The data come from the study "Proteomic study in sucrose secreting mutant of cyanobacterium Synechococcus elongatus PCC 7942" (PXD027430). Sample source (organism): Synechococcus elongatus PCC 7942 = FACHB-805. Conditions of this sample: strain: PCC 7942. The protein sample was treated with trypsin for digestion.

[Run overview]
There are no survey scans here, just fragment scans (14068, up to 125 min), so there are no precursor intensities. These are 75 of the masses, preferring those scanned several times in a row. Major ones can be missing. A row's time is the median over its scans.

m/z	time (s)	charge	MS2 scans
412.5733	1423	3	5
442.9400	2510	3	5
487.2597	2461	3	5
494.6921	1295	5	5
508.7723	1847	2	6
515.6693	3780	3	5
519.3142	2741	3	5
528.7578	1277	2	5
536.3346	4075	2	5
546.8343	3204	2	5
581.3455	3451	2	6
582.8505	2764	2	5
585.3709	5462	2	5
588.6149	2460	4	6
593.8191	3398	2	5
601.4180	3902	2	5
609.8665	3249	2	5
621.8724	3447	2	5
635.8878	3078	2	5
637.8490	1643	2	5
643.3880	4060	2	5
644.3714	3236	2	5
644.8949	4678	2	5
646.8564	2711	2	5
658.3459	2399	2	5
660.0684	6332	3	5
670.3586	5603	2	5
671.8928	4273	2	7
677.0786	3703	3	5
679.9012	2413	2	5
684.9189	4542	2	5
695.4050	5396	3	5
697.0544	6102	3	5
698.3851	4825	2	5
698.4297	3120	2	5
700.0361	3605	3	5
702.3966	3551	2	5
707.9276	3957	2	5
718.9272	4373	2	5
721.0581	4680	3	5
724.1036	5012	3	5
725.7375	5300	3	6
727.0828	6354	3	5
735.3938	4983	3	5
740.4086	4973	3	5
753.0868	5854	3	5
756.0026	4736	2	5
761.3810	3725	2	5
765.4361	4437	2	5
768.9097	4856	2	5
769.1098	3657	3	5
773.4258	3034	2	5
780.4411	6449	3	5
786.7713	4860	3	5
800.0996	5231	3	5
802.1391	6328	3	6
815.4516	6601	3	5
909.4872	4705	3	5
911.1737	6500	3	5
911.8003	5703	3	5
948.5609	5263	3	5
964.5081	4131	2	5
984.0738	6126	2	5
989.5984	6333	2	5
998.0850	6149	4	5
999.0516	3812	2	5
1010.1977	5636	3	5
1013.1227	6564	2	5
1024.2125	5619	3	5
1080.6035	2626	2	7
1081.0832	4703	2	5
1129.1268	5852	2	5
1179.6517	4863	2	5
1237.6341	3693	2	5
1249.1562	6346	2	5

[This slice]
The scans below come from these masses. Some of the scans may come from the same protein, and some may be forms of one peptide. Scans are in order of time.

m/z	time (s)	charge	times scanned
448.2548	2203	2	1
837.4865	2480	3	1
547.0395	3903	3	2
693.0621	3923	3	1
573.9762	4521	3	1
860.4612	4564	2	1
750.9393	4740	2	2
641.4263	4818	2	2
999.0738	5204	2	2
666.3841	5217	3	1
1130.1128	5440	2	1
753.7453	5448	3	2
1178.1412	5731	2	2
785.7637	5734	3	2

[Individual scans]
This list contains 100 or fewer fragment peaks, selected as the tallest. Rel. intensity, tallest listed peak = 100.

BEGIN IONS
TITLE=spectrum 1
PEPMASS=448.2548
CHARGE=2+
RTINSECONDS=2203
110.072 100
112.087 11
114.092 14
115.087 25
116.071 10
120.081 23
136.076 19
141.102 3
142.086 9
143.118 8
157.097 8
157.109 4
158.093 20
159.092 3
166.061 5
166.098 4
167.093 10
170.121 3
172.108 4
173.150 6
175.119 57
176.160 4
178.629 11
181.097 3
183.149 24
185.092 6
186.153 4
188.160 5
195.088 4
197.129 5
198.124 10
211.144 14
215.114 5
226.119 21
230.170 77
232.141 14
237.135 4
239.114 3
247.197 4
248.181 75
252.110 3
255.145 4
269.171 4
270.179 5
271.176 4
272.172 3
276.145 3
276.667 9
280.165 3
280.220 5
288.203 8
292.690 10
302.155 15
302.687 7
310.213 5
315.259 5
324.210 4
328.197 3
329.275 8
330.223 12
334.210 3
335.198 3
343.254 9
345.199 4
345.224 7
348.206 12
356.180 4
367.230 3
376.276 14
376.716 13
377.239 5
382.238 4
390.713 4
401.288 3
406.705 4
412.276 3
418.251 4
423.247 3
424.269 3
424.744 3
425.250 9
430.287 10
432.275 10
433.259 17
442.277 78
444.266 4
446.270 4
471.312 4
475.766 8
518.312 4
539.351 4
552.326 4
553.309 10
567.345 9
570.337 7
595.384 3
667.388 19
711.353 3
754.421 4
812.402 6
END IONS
Plausible peptides: {"(ac)-VSPQPIGR": "99%"}
Identified fragments:
* 112.09 = imm(R-NH3)
* 114.09 = a1
* 142.09 = b1
* 157.11 = y1-H2O
* 158.09 = y1-NH3
* 175.12 = y1
* 215.11 = y2-NH3
* 232.14 = y2
* 328.20 = y3-NH3
* 345.22 = y3
* 424.27 = y4-H2O
* 425.25 = y4-NH3
* 442.28 = y4
* 553.31 = y5-NH3
* 570.34 = y5
* 667.39 = y6
* 754.42 = y7

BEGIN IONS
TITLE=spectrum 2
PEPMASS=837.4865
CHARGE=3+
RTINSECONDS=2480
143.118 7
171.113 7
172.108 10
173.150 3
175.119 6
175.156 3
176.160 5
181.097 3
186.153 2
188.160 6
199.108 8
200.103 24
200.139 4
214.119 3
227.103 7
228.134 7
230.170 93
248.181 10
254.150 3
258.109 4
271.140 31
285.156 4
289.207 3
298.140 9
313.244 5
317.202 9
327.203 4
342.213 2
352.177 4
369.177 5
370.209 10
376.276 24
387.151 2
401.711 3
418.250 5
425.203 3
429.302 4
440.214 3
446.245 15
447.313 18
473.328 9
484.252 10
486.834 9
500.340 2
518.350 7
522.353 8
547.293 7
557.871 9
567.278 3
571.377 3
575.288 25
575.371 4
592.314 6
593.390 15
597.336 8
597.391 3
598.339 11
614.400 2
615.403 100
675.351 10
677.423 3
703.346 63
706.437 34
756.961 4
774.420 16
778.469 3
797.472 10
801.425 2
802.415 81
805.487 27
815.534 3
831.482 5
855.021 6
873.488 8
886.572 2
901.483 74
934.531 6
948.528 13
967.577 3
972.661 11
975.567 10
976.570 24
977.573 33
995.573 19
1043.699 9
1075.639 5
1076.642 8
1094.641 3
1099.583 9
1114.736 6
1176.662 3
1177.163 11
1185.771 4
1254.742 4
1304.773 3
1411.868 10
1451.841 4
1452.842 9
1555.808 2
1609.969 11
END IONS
Plausible peptides: {"(tmt)-SEEQVVPTPEAAAK(tmt)PAAK(tmt)": "99%"}
Identified fragments:
* 171.11 = int. PT-CO
* 181.10 = int. PT-H2O
* 199.11 = int. PT
* 200.14 = int. QV-CO
* 214.12 = int. AAA
* 227.10 = int. PE
* 228.13 = int. QV
* 230.17 = tag ion
* 258.11 = int. EQ
* 289.21 = a1
* 298.14 = int. PEA
* 317.20 = b1
* 327.20 = int. QVV
* 369.18 = int. PEAA
* 376.28 = y1
* 387.15 = int. EEQ
* 418.25 = a2
* 425.20 = int. PTPE
* 429.30 = y2-H2O
* 440.21 = int. PEAAA
* 446.25 = b2
* 447.31 = y2
* 486.83 = y5^2
* 500.34 = y3-H2O
* 518.35 = y3
* 522.35 = y6^2
* 547.29 = a3
* 557.87 = y7^2
* 567.28 = int. PTPEAA
* 571.38 = int. AAAK(tmt)
* 575.29 = b3
* 593.39 = y8^2
* 597.39 = y4-H2O
* 615.40 = y4
* 675.35 = a4
* 703.35 = b4
* 706.44 = y10^2
* 756.96 = y11^2
* 774.42 = a5
* 797.47 = int. PEAAAK(tmt)
* 802.42 = b5
* 805.49 = y12^2
* 831.48 = parent-H2O^3
* 855.02 = y13^2
* 873.49 = a6
* 901.48 = b6
* 948.53 = b14^2
* 972.66 = y5
* 1043.70 = y6
* 1099.58 = b8
* 1114.74 = y7
* 1185.77 = y8
* 1411.87 = y10
* 1609.97 = y12

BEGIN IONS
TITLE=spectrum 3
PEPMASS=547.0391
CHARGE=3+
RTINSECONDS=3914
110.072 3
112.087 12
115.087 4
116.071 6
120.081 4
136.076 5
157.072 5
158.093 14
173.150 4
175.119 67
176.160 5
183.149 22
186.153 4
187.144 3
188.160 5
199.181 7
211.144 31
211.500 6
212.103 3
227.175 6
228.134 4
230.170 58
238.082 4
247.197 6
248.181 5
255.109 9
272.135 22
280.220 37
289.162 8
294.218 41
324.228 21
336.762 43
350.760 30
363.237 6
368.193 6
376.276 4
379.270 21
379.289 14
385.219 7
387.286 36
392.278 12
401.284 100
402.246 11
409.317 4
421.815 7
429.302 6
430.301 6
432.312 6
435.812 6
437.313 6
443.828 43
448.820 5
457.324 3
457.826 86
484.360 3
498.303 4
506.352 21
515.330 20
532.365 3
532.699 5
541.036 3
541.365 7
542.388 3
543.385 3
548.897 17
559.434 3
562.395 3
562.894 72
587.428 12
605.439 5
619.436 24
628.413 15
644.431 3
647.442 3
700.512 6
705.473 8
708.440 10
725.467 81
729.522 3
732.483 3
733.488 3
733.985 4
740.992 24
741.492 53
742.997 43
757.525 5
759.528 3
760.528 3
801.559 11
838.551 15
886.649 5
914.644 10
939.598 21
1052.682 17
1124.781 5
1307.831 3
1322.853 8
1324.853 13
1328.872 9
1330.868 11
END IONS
Plausible peptides: {"(tmt)-K(tmt)ITLPLLLNR": "99%"}
Identified fragments:
* 112.09 = imm(R-NH3)
* 158.09 = y1-NH3
* 175.12 = y1
* 183.15 = int. LP-CO
* 199.18 = int. LL-CO
* 211.14 = int. LP
* 227.18 = int. LL
* 228.13 = int. LN
* 230.17 = tag ion
* 272.14 = y2-NH3
* 289.16 = y2
* 294.22 = b1^2
* 324.23 = int. LPL
* 350.76 = b2^2
* 363.24 = y6^2
* 385.22 = y3-NH3
* 392.28 = b3-H2O^2
* 401.28 = b3^2
* 402.25 = y3
* 437.31 = int. LPLL
* 448.82 = b4-H2O^2
* 457.83 = b4^2
* 498.30 = y4-NH3
* 506.35 = b5^2
* 515.33 = y4
* 541.04 = parent-H2O^3
* 541.37 = parent-NH3^3
* 559.43 = a1
* 562.89 = b6^2
* 587.43 = b1
* 619.44 = b7^2
* 628.41 = y5
* 700.51 = b2
* 708.44 = y6-NH3
* 725.47 = y6
* 801.56 = b3
* 838.55 = y7
* 886.65 = a4
* 914.64 = b4
* 939.60 = y8
* 1052.68 = y9
* 1124.78 = b6

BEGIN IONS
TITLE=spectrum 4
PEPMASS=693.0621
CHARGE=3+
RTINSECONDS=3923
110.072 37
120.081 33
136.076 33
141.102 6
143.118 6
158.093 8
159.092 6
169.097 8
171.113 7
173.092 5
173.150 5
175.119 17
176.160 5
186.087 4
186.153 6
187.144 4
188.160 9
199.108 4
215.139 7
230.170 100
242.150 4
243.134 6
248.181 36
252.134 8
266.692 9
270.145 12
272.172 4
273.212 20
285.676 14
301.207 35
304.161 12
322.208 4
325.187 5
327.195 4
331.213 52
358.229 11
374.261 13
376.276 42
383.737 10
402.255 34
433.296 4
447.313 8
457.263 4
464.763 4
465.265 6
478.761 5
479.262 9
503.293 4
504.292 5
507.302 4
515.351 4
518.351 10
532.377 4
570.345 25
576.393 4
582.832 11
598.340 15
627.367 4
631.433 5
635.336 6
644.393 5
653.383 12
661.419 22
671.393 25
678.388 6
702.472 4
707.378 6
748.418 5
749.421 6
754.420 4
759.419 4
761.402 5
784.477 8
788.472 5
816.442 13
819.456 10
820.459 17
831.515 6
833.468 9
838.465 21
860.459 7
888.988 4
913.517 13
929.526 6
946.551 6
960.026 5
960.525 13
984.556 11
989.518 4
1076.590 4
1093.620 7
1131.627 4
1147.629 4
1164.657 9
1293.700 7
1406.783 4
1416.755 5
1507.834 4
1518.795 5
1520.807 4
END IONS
Plausible peptides: {"(tmt)-ATPATLEAFLGDERK(tmt)": "99%"}
Identified fragments:
* 120.08 = imm(F)
* 141.10 = int. PA-CO
* 143.12 = int. LG-CO
* 169.10 = int. PA
* 171.11 = int. LG
* 173.09 = int. AT
* 187.14 = int. TL-CO
* 199.11 = int. TP
* 215.14 = int. TL
* 230.17 = tag ion
* 243.13 = int. LE
* 252.13 = int. TPA-H2O
* 266.69 = y2^2
* 270.15 = int. TPA
* 273.21 = a1
* 301.21 = b1
* 322.21 = y3-H2O^2
* 331.21 = y3^2
* 374.26 = a2
* 376.28 = y1
* 402.26 = b2
* 465.27 = y6-NH3^2
* 515.35 = y2-NH3
* 532.38 = y2
* 570.35 = b4
* 582.83 = y8^2
* 644.39 = y3-NH3
* 653.38 = b5-H2O
* 661.42 = y3
* 671.39 = b5
* 754.42 = y11^2
* 759.42 = y4-NH3
* 784.48 = b6
* 816.44 = y5-NH3
* 833.47 = y5
* 838.47 = y13^2
* 888.99 = y14^2
* 913.52 = b7
* 929.53 = y6-NH3
* 946.55 = y6
* 984.56 = b8
* 1076.59 = y7-NH3
* 1093.62 = y7
* 1131.63 = b9
* 1147.63 = y8-NH3
* 1164.66 = y8
* 1293.70 = y9
* 1406.78 = y10
* 1416.76 = b12
* 1507.83 = y11

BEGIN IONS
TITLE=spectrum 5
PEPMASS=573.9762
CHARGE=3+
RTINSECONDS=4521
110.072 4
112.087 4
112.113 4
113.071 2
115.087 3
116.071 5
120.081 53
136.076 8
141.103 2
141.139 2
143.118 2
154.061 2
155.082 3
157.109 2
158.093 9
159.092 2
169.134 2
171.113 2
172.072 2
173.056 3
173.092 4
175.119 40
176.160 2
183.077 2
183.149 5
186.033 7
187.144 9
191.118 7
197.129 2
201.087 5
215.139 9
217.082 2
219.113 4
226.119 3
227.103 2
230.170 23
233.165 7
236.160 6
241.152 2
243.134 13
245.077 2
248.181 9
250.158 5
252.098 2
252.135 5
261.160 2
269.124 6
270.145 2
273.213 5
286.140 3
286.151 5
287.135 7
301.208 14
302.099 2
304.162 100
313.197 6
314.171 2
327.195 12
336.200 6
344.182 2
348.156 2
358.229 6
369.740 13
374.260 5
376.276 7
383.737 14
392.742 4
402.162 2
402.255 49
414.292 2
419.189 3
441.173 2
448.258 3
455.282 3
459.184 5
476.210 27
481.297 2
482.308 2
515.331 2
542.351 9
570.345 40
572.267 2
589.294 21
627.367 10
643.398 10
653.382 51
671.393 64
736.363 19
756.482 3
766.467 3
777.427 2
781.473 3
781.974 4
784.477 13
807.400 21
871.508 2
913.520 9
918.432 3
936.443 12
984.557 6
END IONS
Compared with scan 4, the neutral mass is about 357.26 Da lighter. The peaks in common include scan 4's b1, b2, b4, b5, b6, b7 and b8. Moved by the same mass: that scan's y2 to 175.12 (y1 here), y3 to 304.16 (y2 here), y5 to 476.21 (y4 here), y6 to 589.29 (y5 here), y7 to 736.36 (y6 here).
Plausible peptides: {"(tmt)-ATPATLEAFLGDER": "99%"}
Identified fragments:
* 112.09 = imm(R-NH3)
* 120.08 = imm(F)
* 143.12 = int. LG-CO
* 155.08 = int. AT-H2O
* 157.11 = y1-H2O
* 158.09 = y1-NH3
* 171.11 = int. LG
* 173.06 = int. GD
* 173.09 = int. AT
* 175.12 = y1
* 183.08 = int. EA-H2O
* 187.14 = int. TL-CO
* 191.12 = int. AF-CO
* 197.13 = int. TL-H2O
* 201.09 = int. EA
* 215.14 = int. TL
* 217.08 = int. DE-CO
* 219.11 = int. AF
* 230.17 = tag ion
* 233.17 = int. FL-CO
* 243.13 = int. LE
* 245.08 = int. DE
* 252.14 = int. TPA-H2O
* 261.16 = int. FL
* 270.15 = int. TPA
* 273.21 = a1
* 286.14 = int. LGD
* 286.15 = y2-H2O
* 287.14 = y2-NH3
* 301.21 = b1
* 302.10 = int. GDE
* 304.16 = y2
* 314.17 = int. LEA
* 344.18 = int. TLE
* 348.16 = int. EAF
* 374.26 = a2
* 402.16 = y3-NH3
* 402.26 = b2
* 419.19 = y3
* 459.18 = y4-NH3
* 476.21 = y4
* 481.30 = b3-H2O
* 542.35 = a4
* 570.35 = b4
* 572.27 = y5-NH3
* 589.29 = y5
* 643.40 = a5
* 653.38 = b5-H2O
* 671.39 = b5
* 736.36 = y6
* 756.48 = a6
* 766.47 = b6-H2O
* 784.48 = b6
* 807.40 = y7
* 913.52 = b7
* 918.43 = y8-H2O
* 936.44 = y8
* 984.56 = b8

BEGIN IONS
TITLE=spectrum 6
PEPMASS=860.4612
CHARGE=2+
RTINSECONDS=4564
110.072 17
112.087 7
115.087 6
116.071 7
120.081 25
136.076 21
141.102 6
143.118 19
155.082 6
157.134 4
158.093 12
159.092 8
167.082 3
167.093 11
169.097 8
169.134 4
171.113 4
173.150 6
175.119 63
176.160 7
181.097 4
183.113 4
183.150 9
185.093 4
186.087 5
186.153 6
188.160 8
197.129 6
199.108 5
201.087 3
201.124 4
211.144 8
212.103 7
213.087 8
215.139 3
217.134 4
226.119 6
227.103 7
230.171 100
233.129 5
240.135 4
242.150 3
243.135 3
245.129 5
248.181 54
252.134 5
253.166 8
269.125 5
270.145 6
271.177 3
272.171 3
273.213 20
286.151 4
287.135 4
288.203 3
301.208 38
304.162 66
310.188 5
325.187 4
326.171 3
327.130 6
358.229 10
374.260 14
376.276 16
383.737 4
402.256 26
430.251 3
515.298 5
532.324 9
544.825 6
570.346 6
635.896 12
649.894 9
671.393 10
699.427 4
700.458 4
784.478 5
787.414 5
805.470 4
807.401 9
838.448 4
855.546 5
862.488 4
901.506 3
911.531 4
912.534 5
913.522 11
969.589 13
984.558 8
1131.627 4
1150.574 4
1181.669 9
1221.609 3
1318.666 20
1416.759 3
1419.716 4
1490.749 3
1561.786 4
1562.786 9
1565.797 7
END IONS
Same neutral mass as scan 5, at another charge. Shared peaks include scan 5's b4, b5, b6, b7, b8, y1, y2 and y7.
Plausible peptides: {"(tmt)-ATPATLEAFLGDER": "99%"}
Identified fragments:
* 112.09 = imm(R-NH3)
* 120.08 = imm(F)
* 158.09 = y1-NH3
* 175.12 = y1
* 230.17 = tag ion
* 252.13 = int. TPA-H2O
* 270.15 = int. TPA
* 273.21 = a1
* 286.15 = y2-H2O
* 287.14 = y2-NH3
* 301.21 = b1
* 304.16 = y2
* 374.26 = a2
* 402.26 = b2
* 570.35 = b4
* 671.39 = b5
* 784.48 = b6
* 807.40 = y7
* 913.52 = b7
* 984.56 = b8
* 1131.63 = b9
* 1150.57 = y10
* 1221.61 = y11
* 1318.67 = y12
* 1416.76 = b12
* 1419.72 = y13

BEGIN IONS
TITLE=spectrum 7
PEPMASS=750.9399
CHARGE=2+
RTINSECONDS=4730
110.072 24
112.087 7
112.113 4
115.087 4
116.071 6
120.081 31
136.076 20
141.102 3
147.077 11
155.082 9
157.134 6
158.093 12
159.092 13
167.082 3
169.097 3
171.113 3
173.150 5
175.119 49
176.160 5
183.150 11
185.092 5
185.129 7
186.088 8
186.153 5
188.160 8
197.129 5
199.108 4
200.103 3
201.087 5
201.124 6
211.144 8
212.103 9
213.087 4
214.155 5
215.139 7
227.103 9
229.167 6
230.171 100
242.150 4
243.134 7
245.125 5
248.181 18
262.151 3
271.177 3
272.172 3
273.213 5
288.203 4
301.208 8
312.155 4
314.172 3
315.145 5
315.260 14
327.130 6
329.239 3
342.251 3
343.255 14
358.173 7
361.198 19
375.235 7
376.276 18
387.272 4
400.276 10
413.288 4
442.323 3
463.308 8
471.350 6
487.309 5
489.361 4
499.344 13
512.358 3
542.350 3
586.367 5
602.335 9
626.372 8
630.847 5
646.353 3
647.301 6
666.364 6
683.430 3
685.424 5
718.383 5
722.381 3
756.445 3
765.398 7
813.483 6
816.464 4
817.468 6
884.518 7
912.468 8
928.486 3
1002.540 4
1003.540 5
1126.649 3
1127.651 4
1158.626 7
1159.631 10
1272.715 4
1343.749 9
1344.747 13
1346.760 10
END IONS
Plausible peptides: {"(tmt)-IGVWQALELSR": "99%"}
Identified fragments:
* 112.09 = imm(R-NH3)
* 158.09 = y1-NH3
* 159.09 = imm(W)
* 175.12 = y1
* 230.17 = tag ion
* 245.13 = y2-NH3
* 262.15 = y2
* 314.17 = int. ALE
* 315.26 = a1
* 343.26 = b1
* 375.24 = y3
* 400.28 = b2
* 471.35 = a3
* 499.34 = b3
* 685.42 = b4
* 813.48 = b5
* 816.46 = y7
* 884.52 = b6
* 1002.54 = y8
* 1003.54 = y8 isotope
* 1126.65 = b8
* 1127.65 = b8 isotope
* 1158.63 = y10

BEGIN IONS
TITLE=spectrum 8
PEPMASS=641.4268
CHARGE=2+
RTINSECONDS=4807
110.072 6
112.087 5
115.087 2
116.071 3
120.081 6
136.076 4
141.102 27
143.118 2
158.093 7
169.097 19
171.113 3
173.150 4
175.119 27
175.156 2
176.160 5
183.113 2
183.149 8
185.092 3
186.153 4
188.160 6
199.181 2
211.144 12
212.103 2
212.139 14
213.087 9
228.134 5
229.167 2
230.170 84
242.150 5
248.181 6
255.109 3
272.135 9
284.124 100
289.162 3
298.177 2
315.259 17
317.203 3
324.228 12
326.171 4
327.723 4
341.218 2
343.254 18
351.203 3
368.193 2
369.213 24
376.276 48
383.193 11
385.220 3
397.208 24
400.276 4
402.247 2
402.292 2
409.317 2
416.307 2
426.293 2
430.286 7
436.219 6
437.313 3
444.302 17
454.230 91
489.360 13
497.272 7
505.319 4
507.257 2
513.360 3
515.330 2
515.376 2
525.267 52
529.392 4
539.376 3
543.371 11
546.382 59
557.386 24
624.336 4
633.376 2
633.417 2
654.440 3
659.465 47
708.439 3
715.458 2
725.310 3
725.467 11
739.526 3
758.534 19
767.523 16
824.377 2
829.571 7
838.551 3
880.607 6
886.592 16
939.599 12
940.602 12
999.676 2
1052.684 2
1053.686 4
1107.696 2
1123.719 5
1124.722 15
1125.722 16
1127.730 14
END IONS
Relative to scan 3, this peptide measures about 357.26 Da lighter. Recurring here: scan 3's y1, y2, y3, y4, y6, y7 and y8. Moved by the same mass: scan 3's b2 to 343.25 (b1 here), b3 to 444.30 (b2 here), b4 to 557.39 (b3 here), b6 to 767.52 (b5 here).
Plausible peptides: {"(tmt)-ITLPLLLNR": "99%"}
Identified fragments:
* 112.09 = imm(R-NH3)
* 158.09 = y1-NH3
* 175.12 = y1
* 230.17 = tag ion
* 272.14 = y2-NH3
* 289.16 = y2
* 315.26 = a1
* 343.25 = b1
* 385.22 = y3-NH3
* 402.25 = y3
* 416.31 = a2
* 426.29 = b2-H2O
* 444.30 = b2
* 515.33 = y4
* 529.39 = a3
* 539.38 = b3-H2O
* 557.39 = b3
* 654.44 = b4
* 708.44 = y6-NH3
* 725.47 = y6
* 739.53 = a5
* 767.52 = b5
* 838.55 = y7
* 880.61 = b6
* 939.60 = y8
* 940.60 = y8 isotope

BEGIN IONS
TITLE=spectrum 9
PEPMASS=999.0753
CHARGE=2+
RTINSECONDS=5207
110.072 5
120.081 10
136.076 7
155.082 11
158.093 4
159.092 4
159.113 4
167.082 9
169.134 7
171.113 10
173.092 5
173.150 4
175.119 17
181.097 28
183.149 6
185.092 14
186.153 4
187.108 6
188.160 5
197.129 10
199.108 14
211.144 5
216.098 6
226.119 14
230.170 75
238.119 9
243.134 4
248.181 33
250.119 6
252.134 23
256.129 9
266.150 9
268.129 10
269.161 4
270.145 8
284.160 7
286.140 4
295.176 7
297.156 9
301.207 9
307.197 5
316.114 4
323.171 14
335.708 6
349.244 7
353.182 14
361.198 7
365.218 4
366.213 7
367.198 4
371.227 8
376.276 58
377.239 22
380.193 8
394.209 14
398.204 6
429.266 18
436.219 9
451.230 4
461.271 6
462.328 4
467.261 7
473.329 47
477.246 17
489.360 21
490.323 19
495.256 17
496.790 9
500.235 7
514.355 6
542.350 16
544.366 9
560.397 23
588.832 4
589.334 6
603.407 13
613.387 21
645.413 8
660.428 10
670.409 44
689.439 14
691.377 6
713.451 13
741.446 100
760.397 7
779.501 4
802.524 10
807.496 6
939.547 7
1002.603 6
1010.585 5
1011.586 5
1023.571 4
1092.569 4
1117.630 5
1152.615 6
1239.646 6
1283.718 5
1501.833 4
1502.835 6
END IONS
Plausible peptides: {"(tmt)-FLLGFSEESLTAPK(tmt)": "99%"}
Identified fragments:
* 120.08 = imm(F)
* 230.17 = tag ion
* 349.24 = a1
* 376.28 = y1
* 377.24 = b1
* 462.33 = a2
* 473.33 = y2
* 490.32 = b2
* 544.37 = y3
* 603.41 = b3
* 645.41 = y4
* 660.43 = b4
* 779.50 = a5
* 807.50 = b5
* 1023.57 = b7
* 1152.62 = b8
* 1239.65 = b9
Likely interfering peptide: (tmt)-AQLAGAPTATTALPPGAATPVSVSQPSTVDAELEALK(tmt) (4+, m/z 998.05): b2 429.27, y2 489.36, b3 542.35, y3 560.40, b4 613.39, b5 670.41, y4 689.44, b6 741.45, y5 802.52, b8 939.55, y7 1002.60, b9 1010.59, y8 1117.63, b12 1283.72, y12 1501.83

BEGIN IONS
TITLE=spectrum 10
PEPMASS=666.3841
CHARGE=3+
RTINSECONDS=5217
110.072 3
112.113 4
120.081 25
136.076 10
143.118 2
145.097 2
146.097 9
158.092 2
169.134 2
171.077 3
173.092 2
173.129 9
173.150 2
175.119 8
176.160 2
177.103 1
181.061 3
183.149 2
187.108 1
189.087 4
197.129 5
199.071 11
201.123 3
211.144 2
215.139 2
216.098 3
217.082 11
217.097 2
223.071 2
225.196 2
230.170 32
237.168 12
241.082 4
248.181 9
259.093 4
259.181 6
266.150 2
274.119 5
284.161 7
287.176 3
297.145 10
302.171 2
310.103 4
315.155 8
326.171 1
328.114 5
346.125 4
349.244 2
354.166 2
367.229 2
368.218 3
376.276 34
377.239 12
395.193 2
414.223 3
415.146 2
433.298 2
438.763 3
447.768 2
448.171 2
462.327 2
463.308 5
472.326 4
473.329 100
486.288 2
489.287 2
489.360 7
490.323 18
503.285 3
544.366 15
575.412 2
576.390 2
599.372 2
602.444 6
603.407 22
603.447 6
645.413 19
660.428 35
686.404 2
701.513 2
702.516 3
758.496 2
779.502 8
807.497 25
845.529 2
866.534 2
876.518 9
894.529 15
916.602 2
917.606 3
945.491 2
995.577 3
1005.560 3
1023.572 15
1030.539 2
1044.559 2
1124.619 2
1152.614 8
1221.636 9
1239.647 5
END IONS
Same neutral mass as scan 9, in a different charge state and at about the same time. Shared peaks include that scan's b5, b7, b8, b9, y1, y2, y3 and y4.
Plausible peptides: {"(tmt)-FLLGFSEESLTAPK(tmt)": "99%"}
Identified fragments:
* 120.08 = imm(F)
* 145.10 = int. TA-CO
* 173.09 = int. TA
* 173.13 = int. SL-CO
* 189.09 = int. SE-CO
* 197.13 = int. LT-H2O
* 199.07 = int. SE-H2O
* 201.12 = int. SL
* 215.14 = int. LT
* 217.08 = int. SE
* 230.17 = tag ion
* 237.17 = y2^2
* 241.08 = int. EE-H2O
* 259.09 = int. EE
* 284.16 = int. SLT-H2O
* 302.17 = int. SLT
* 328.11 = int. SEE-H2O
* 346.13 = int. SEE
* 349.24 = a1
* 376.28 = y1
* 377.24 = b1
* 462.33 = a2
* 473.33 = y2
* 490.32 = b2
* 544.37 = y3
* 575.41 = a3
* 603.41 = b3
* 645.41 = y4
* 660.43 = b4
* 758.50 = y5
* 779.50 = a5
* 807.50 = b5
* 845.53 = y6
* 866.53 = a6
* 876.52 = b6-H2O
* 894.53 = b6
* 995.58 = a7
* 1005.56 = b7-H2O
* 1023.57 = b7
* 1124.62 = a8
* 1152.61 = b8
* 1221.64 = b9-H2O
* 1239.65 = b9

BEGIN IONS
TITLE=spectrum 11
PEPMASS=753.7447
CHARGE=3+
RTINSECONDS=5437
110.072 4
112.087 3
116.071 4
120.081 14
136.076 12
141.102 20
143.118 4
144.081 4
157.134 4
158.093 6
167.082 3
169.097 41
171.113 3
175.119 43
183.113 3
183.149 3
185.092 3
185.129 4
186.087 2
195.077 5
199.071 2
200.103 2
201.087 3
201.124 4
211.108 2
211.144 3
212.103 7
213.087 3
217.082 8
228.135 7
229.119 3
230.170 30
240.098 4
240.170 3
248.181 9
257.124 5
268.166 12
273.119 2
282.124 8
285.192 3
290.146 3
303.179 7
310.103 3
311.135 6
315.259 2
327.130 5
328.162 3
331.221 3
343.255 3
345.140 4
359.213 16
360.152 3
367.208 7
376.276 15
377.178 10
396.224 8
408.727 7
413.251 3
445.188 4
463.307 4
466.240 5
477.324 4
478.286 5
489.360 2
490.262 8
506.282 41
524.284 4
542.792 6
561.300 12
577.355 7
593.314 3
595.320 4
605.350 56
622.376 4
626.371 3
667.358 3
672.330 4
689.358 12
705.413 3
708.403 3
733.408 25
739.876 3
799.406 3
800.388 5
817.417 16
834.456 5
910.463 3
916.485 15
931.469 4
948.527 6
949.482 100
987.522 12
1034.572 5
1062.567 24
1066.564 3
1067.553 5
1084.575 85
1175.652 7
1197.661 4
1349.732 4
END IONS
Plausible peptides: {"(tmt)-EFVQTDLLPAVQQALSDR": "99%"}
Identified fragments:
* 112.09 = imm(R-NH3)
* 120.08 = imm(F)
* 141.10 = int. PA-CO
* 143.12 = int. AV-CO
* 157.13 = int. AL-CO
* 158.09 = y1-NH3
* 169.10 = int. PA
* 171.11 = int. AV
* 175.12 = y1
* 183.11 = int. LS-H2O
* 183.15 = int. LP-CO
* 185.13 = int. AL
* 199.07 = int. TD-H2O
* 200.10 = int. QA
* 201.12 = int. LS
* 211.14 = int. LP
* 217.08 = int. TD
* 228.14 = int. VQ
* 229.12 = int. DL
* 230.17 = tag ion
* 257.12 = int. QQ
* 268.17 = int. PAV
* 273.12 = y2-NH3
* 290.15 = y2
* 327.13 = int. QTD-H2O
* 328.16 = int. QQA
* 331.22 = a1
* 345.14 = int. QTD
* 359.21 = b1
* 360.15 = y3-NH3
* 377.18 = y3
* 396.22 = int. PAVQ
* 478.29 = a2
* 490.26 = y4
* 506.28 = b2
* 524.28 = int. PAVQQ
* 542.79 = y10^2
* 561.30 = y5
* 577.36 = a3
* 595.32 = int. PAVQQA
* 605.35 = b3
* 672.33 = y6-NH3
* 689.36 = y6
* 705.41 = a4
* 733.41 = b4
* 799.41 = y7-H2O
* 800.39 = y7-NH3
* 817.42 = y7
* 834.46 = b5
* 916.49 = y8
* 931.47 = b6-H2O
* 949.48 = b6
* 987.52 = y9
* 1034.57 = a7
* 1062.57 = b7
* 1066.56 = y10-H2O
* 1067.55 = y10-NH3
* 1084.58 = y10
* 1175.65 = b8
* 1197.66 = y11

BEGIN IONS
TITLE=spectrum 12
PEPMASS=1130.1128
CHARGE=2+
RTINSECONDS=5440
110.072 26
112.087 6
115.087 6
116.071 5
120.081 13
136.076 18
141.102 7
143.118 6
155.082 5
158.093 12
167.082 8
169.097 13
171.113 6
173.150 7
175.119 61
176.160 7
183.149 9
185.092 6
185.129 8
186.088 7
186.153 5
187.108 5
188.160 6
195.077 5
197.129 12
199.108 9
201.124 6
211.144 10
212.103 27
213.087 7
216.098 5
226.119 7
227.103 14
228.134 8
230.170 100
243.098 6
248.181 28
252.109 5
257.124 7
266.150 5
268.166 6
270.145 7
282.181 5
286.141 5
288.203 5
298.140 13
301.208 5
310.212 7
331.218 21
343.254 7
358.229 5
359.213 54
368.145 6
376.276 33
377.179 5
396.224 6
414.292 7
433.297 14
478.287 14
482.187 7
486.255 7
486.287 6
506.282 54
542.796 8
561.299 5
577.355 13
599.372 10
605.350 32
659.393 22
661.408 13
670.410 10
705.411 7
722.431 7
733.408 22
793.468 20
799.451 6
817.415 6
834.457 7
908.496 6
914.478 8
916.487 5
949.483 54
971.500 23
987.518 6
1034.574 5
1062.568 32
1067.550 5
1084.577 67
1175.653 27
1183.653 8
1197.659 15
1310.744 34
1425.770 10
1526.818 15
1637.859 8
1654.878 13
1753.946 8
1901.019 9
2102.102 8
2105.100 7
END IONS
The same neutral mass as scan 11, in a different charge state and at about the same time. The peaks in common include scan 11's y3, y5, y7, y8, y9, y10, y10^2 and y11.
Plausible peptides: {"(tmt)-EFVQTDLLPAVQQALSDR": "99%"}
Identified fragments:
* 112.09 = imm(R-NH3)
* 120.08 = imm(F)
* 141.10 = int. PA-CO
* 143.12 = int. AV-CO
* 158.09 = y1-NH3
* 169.10 = int. PA
* 171.11 = int. AV
* 175.12 = y1
* 183.15 = int. LP-CO
* 185.13 = int. AL
* 201.12 = int. LS
* 211.14 = int. LP
* 228.13 = int. VQ
* 230.17 = tag ion
* 257.12 = int. QQ
* 268.17 = int. PAV
* 282.18 = int. LPA
* 331.22 = a1
* 359.21 = b1
* 377.18 = y3
* 396.22 = int. PAVQ
* 478.29 = a2
* 506.28 = b2
* 542.80 = y10^2
* 561.30 = y5
* 577.36 = a3
* 605.35 = b3
* 705.41 = a4
* 733.41 = b4
* 817.42 = y7
* 834.46 = b5
* 916.49 = y8
* 949.48 = b6
* 987.52 = y9
* 1034.57 = a7
* 1062.57 = b7
* 1067.55 = y10-NH3
* 1084.58 = y10
* 1175.65 = b8
* 1197.66 = y11
* 1310.74 = y12
* 1425.77 = y13
* 1526.82 = y14
* 1637.86 = y15-NH3
* 1654.88 = y15
* 1753.95 = y16
* 1901.02 = y17

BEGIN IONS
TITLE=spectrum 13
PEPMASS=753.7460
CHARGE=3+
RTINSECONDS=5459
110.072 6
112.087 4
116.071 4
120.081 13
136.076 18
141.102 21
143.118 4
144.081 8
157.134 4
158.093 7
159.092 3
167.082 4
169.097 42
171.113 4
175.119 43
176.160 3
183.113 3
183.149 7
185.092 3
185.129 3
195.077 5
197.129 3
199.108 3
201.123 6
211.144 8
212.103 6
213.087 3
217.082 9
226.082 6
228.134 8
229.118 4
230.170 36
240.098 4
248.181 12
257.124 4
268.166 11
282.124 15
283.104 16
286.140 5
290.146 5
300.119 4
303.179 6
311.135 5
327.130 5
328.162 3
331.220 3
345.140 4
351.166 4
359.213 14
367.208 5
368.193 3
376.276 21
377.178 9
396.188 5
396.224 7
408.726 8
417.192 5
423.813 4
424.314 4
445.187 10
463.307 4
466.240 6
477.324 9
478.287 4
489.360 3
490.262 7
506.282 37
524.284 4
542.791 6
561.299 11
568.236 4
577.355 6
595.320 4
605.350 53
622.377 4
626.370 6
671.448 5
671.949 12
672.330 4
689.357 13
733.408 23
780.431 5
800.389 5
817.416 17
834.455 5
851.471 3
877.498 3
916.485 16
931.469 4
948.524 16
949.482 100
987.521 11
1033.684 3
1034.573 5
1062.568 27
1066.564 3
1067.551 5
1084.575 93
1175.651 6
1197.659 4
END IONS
Same precursor as scan 11 and at about the same time. Shared peaks include scan 11's y5, y6, y7, y8, y9, y10, y10^2 and y11.
Plausible peptides: {"(tmt)-EFVQTDLLPAVQQALSDR": "99%"}
Identified fragments:
* 112.09 = imm(R-NH3)
* 120.08 = imm(F)
* 141.10 = int. PA-CO
* 143.12 = int. AV-CO
* 157.13 = int. AL-CO
* 158.09 = y1-NH3
* 169.10 = int. PA
* 171.11 = int. AV
* 175.12 = y1
* 183.11 = int. LS-H2O
* 183.15 = int. LP-CO
* 185.13 = int. AL
* 201.12 = int. LS
* 211.14 = int. LP
* 217.08 = int. TD
* 228.13 = int. VQ
* 229.12 = int. DL
* 230.17 = tag ion
* 257.12 = int. QQ
* 268.17 = int. PAV
* 290.15 = y2
* 327.13 = int. QTD-H2O
* 328.16 = int. QQA
* 331.22 = a1
* 345.14 = int. QTD
* 359.21 = b1
* 377.18 = y3
* 396.22 = int. PAVQ
* 478.29 = a2
* 490.26 = y4
* 506.28 = b2
* 524.28 = int. PAVQQ
* 542.79 = y10^2
* 561.30 = y5
* 577.36 = a3
* 595.32 = int. PAVQQA
* 605.35 = b3
* 672.33 = y6-NH3
* 689.36 = y6
* 733.41 = b4
* 800.39 = y7-NH3
* 817.42 = y7
* 834.46 = b5
* 916.49 = y8
* 931.47 = b6-H2O
* 949.48 = b6
* 987.52 = y9
* 1034.57 = a7
* 1062.57 = b7
* 1066.56 = y10-H2O
* 1067.55 = y10-NH3
* 1084.58 = y10
* 1175.65 = b8
* 1197.66 = y11

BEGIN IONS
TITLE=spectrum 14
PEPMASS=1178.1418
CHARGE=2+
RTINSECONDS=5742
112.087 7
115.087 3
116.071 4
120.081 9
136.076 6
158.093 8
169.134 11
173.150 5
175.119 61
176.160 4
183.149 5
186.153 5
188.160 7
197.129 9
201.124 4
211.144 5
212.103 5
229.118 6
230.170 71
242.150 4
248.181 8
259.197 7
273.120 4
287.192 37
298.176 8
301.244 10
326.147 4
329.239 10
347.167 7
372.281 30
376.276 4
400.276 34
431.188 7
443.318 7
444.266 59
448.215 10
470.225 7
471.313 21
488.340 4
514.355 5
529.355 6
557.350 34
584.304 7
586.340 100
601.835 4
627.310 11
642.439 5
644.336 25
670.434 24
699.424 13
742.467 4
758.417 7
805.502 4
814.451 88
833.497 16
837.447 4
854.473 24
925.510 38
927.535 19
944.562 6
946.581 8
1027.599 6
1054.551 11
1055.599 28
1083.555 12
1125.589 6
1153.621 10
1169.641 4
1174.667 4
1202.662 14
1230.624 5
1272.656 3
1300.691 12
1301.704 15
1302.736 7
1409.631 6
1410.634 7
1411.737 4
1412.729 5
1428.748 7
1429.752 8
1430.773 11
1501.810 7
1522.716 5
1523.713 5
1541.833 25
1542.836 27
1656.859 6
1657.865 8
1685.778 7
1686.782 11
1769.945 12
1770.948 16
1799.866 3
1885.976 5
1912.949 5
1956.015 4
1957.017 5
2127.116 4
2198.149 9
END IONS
Plausible peptides: {"(tmt)-GLADLDLQFVEAPLPVTGDR": "99%"}
Identified fragments:
* 112.09 = imm(R-NH3)
* 120.08 = imm(F)
* 158.09 = y1-NH3
* 169.13 = int. PV-CO
* 175.12 = y1
* 183.15 = int. PL-CO
* 197.13 = int. PV
* 201.12 = int. VT
* 211.14 = int. PL
* 229.12 = int. DL
* 230.17 = tag ion
* 242.15 = int. LQ
* 259.20 = a1
* 273.12 = y2-NH3
* 287.19 = b1
* 298.18 = int. PVT
* 347.17 = y3
* 372.28 = a2
* 400.28 = b2
* 431.19 = y4-NH3
* 443.32 = a3
* 448.22 = y4
* 470.23 = int. PVTGD
* 471.31 = b3
* 586.34 = b4
* 627.31 = y6-NH3
* 644.34 = y6
* 699.42 = b5
* 814.45 = b6
* 837.45 = y8-NH3
* 854.47 = y8
* 925.51 = y9
* 927.54 = b7
* 1027.60 = a8
* 1054.55 = y10
* 1055.60 = b8
* 1153.62 = y11
* 1174.67 = a9
* 1202.66 = b9
* 1300.69 = y12
* 1301.70 = y12 isotope
* 1428.75 = y13
* 1429.75 = y13 isotope
* 1430.77 = b11
* 1501.81 = b12
* 1541.83 = y14
* 1542.84 = y14 isotope
* 1656.86 = y15
* 1657.87 = y15 isotope
* 1769.95 = y16
* 1770.95 = y16 isotope
* 1956.02 = y18
* 1957.02 = y18 isotope

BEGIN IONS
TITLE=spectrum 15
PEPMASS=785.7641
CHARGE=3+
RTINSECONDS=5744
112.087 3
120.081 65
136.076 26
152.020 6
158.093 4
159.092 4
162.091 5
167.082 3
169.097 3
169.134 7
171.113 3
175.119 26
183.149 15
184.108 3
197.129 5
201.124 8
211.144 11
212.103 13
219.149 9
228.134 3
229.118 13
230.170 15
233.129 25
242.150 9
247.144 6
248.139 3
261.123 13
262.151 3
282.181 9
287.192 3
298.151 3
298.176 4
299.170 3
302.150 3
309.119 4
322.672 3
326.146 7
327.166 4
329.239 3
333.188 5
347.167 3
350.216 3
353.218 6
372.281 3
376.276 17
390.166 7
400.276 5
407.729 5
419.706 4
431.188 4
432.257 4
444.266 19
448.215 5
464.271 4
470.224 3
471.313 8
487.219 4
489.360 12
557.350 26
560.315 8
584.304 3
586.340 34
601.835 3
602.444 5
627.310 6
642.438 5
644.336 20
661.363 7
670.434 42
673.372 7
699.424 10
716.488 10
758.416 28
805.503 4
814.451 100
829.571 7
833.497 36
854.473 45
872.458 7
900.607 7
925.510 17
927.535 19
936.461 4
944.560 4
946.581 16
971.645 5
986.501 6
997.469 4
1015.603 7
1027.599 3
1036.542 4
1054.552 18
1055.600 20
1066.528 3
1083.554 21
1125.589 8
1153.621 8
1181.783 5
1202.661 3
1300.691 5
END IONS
The same neutral mass as scan 14, at another charge and at about the same time. Shared peaks include that scan's y3, y4, y6, y8, y9, y10, y11 and y12.
Plausible peptides: {"(tmt)-GLADLDLQFVEAPLPVTGDR": "99%"}
Identified fragments:
* 112.09 = imm(R-NH3)
* 120.08 = imm(F)
* 158.09 = y1-NH3
* 169.10 = int. AP
* 169.13 = int. PV-CO
* 175.12 = y1
* 183.15 = int. PL-CO
* 197.13 = int. PV
* 201.12 = int. VT
* 211.14 = int. PL
* 219.15 = int. FV-CO
* 229.12 = int. DL
* 230.17 = tag ion
* 242.15 = int. LQ
* 247.14 = int. FV
* 282.18 = int. APL
* 287.19 = b1
* 298.18 = int. PVT
* 322.67 = y6^2
* 347.17 = y3
* 372.28 = a2
* 400.28 = b2
* 431.19 = y4-NH3
* 448.22 = y4
* 470.22 = int. PVTGD
* 471.31 = b3
* 586.34 = b4
* 627.31 = y6-NH3
* 644.34 = y6
* 699.42 = b5
* 814.45 = b6
* 854.47 = y8
* 925.51 = y9
* 927.54 = b7
* 1027.60 = a8
* 1036.54 = y10-H2O
* 1054.55 = y10
* 1055.60 = b8
* 1153.62 = y11
* 1202.66 = b9
* 1300.69 = y12

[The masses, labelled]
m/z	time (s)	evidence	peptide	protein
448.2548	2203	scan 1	(ac)-VSPQPIGR	Glycerophosphoryl diester phosphodiesterase membrane domain-containing protein (Q31KG5)
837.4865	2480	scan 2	(tmt)-SEEQVVPTPEAAAK(tmt)PAAK(tmt)	DUF2996 domain-containing protein (Q31LY1)
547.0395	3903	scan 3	(tmt)-K(tmt)ITLPLLLNR	DUF2996 domain-containing protein (Q31LY1)
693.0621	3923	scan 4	(tmt)-ATPATLEAFLGDERK(tmt)	DUF2996 domain-containing protein (Q31LY1)
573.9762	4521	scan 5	(tmt)-ATPATLEAFLGDER	DUF2996 domain-containing protein (Q31LY1)
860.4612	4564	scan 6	(tmt)-ATPATLEAFLGDER	DUF2996 domain-containing protein (Q31LY1)
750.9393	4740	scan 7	(tmt)-IGVWQALELSR	Glycerophosphoryl diester phosphodiesterase membrane domain-containing protein (Q31KG5)
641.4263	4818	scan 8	(tmt)-ITLPLLLNR	DUF2996 domain-containing protein (Q31LY1)
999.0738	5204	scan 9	(tmt)-FLLGFSEESLTAPK(tmt)	DUF2996 domain-containing protein (Q31LY1)
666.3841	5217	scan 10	(tmt)-FLLGFSEESLTAPK(tmt)	DUF2996 domain-containing protein (Q31LY1)
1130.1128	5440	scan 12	(tmt)-EFVQTDLLPAVQQALSDR	DUF2996 domain-containing protein (Q31LY1)
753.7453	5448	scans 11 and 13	(tmt)-EFVQTDLLPAVQQALSDR	DUF2996 domain-containing protein (Q31LY1)
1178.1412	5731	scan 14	(tmt)-GLADLDLQFVEAPLPVTGDR	DUF2996 domain-containing protein (Q31LY1)
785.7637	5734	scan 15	(tmt)-GLADLDLQFVEAPLPVTGDR	DUF2996 domain-containing protein (Q31LY1)

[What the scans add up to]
- Scans 1 and 7: 2 peptides of Glycerophosphoryl diester phosphodiesterase membrane domain-containing protein (Synpcc7942_2424, Q31KG5). These scans cover residues 2-9 and 197-207 of its 267 residues.
- Scans 2, 3, 4, 5, 6, 8, 9, 10, 11, 12, 13, 14 and 15: 8 peptides of DUF2996 domain-containing protein (Synpcc7942_1908, Q31LY1). These scans cover residues 2-19, 33-70, 85-98 and 107-130 of its 144 residues.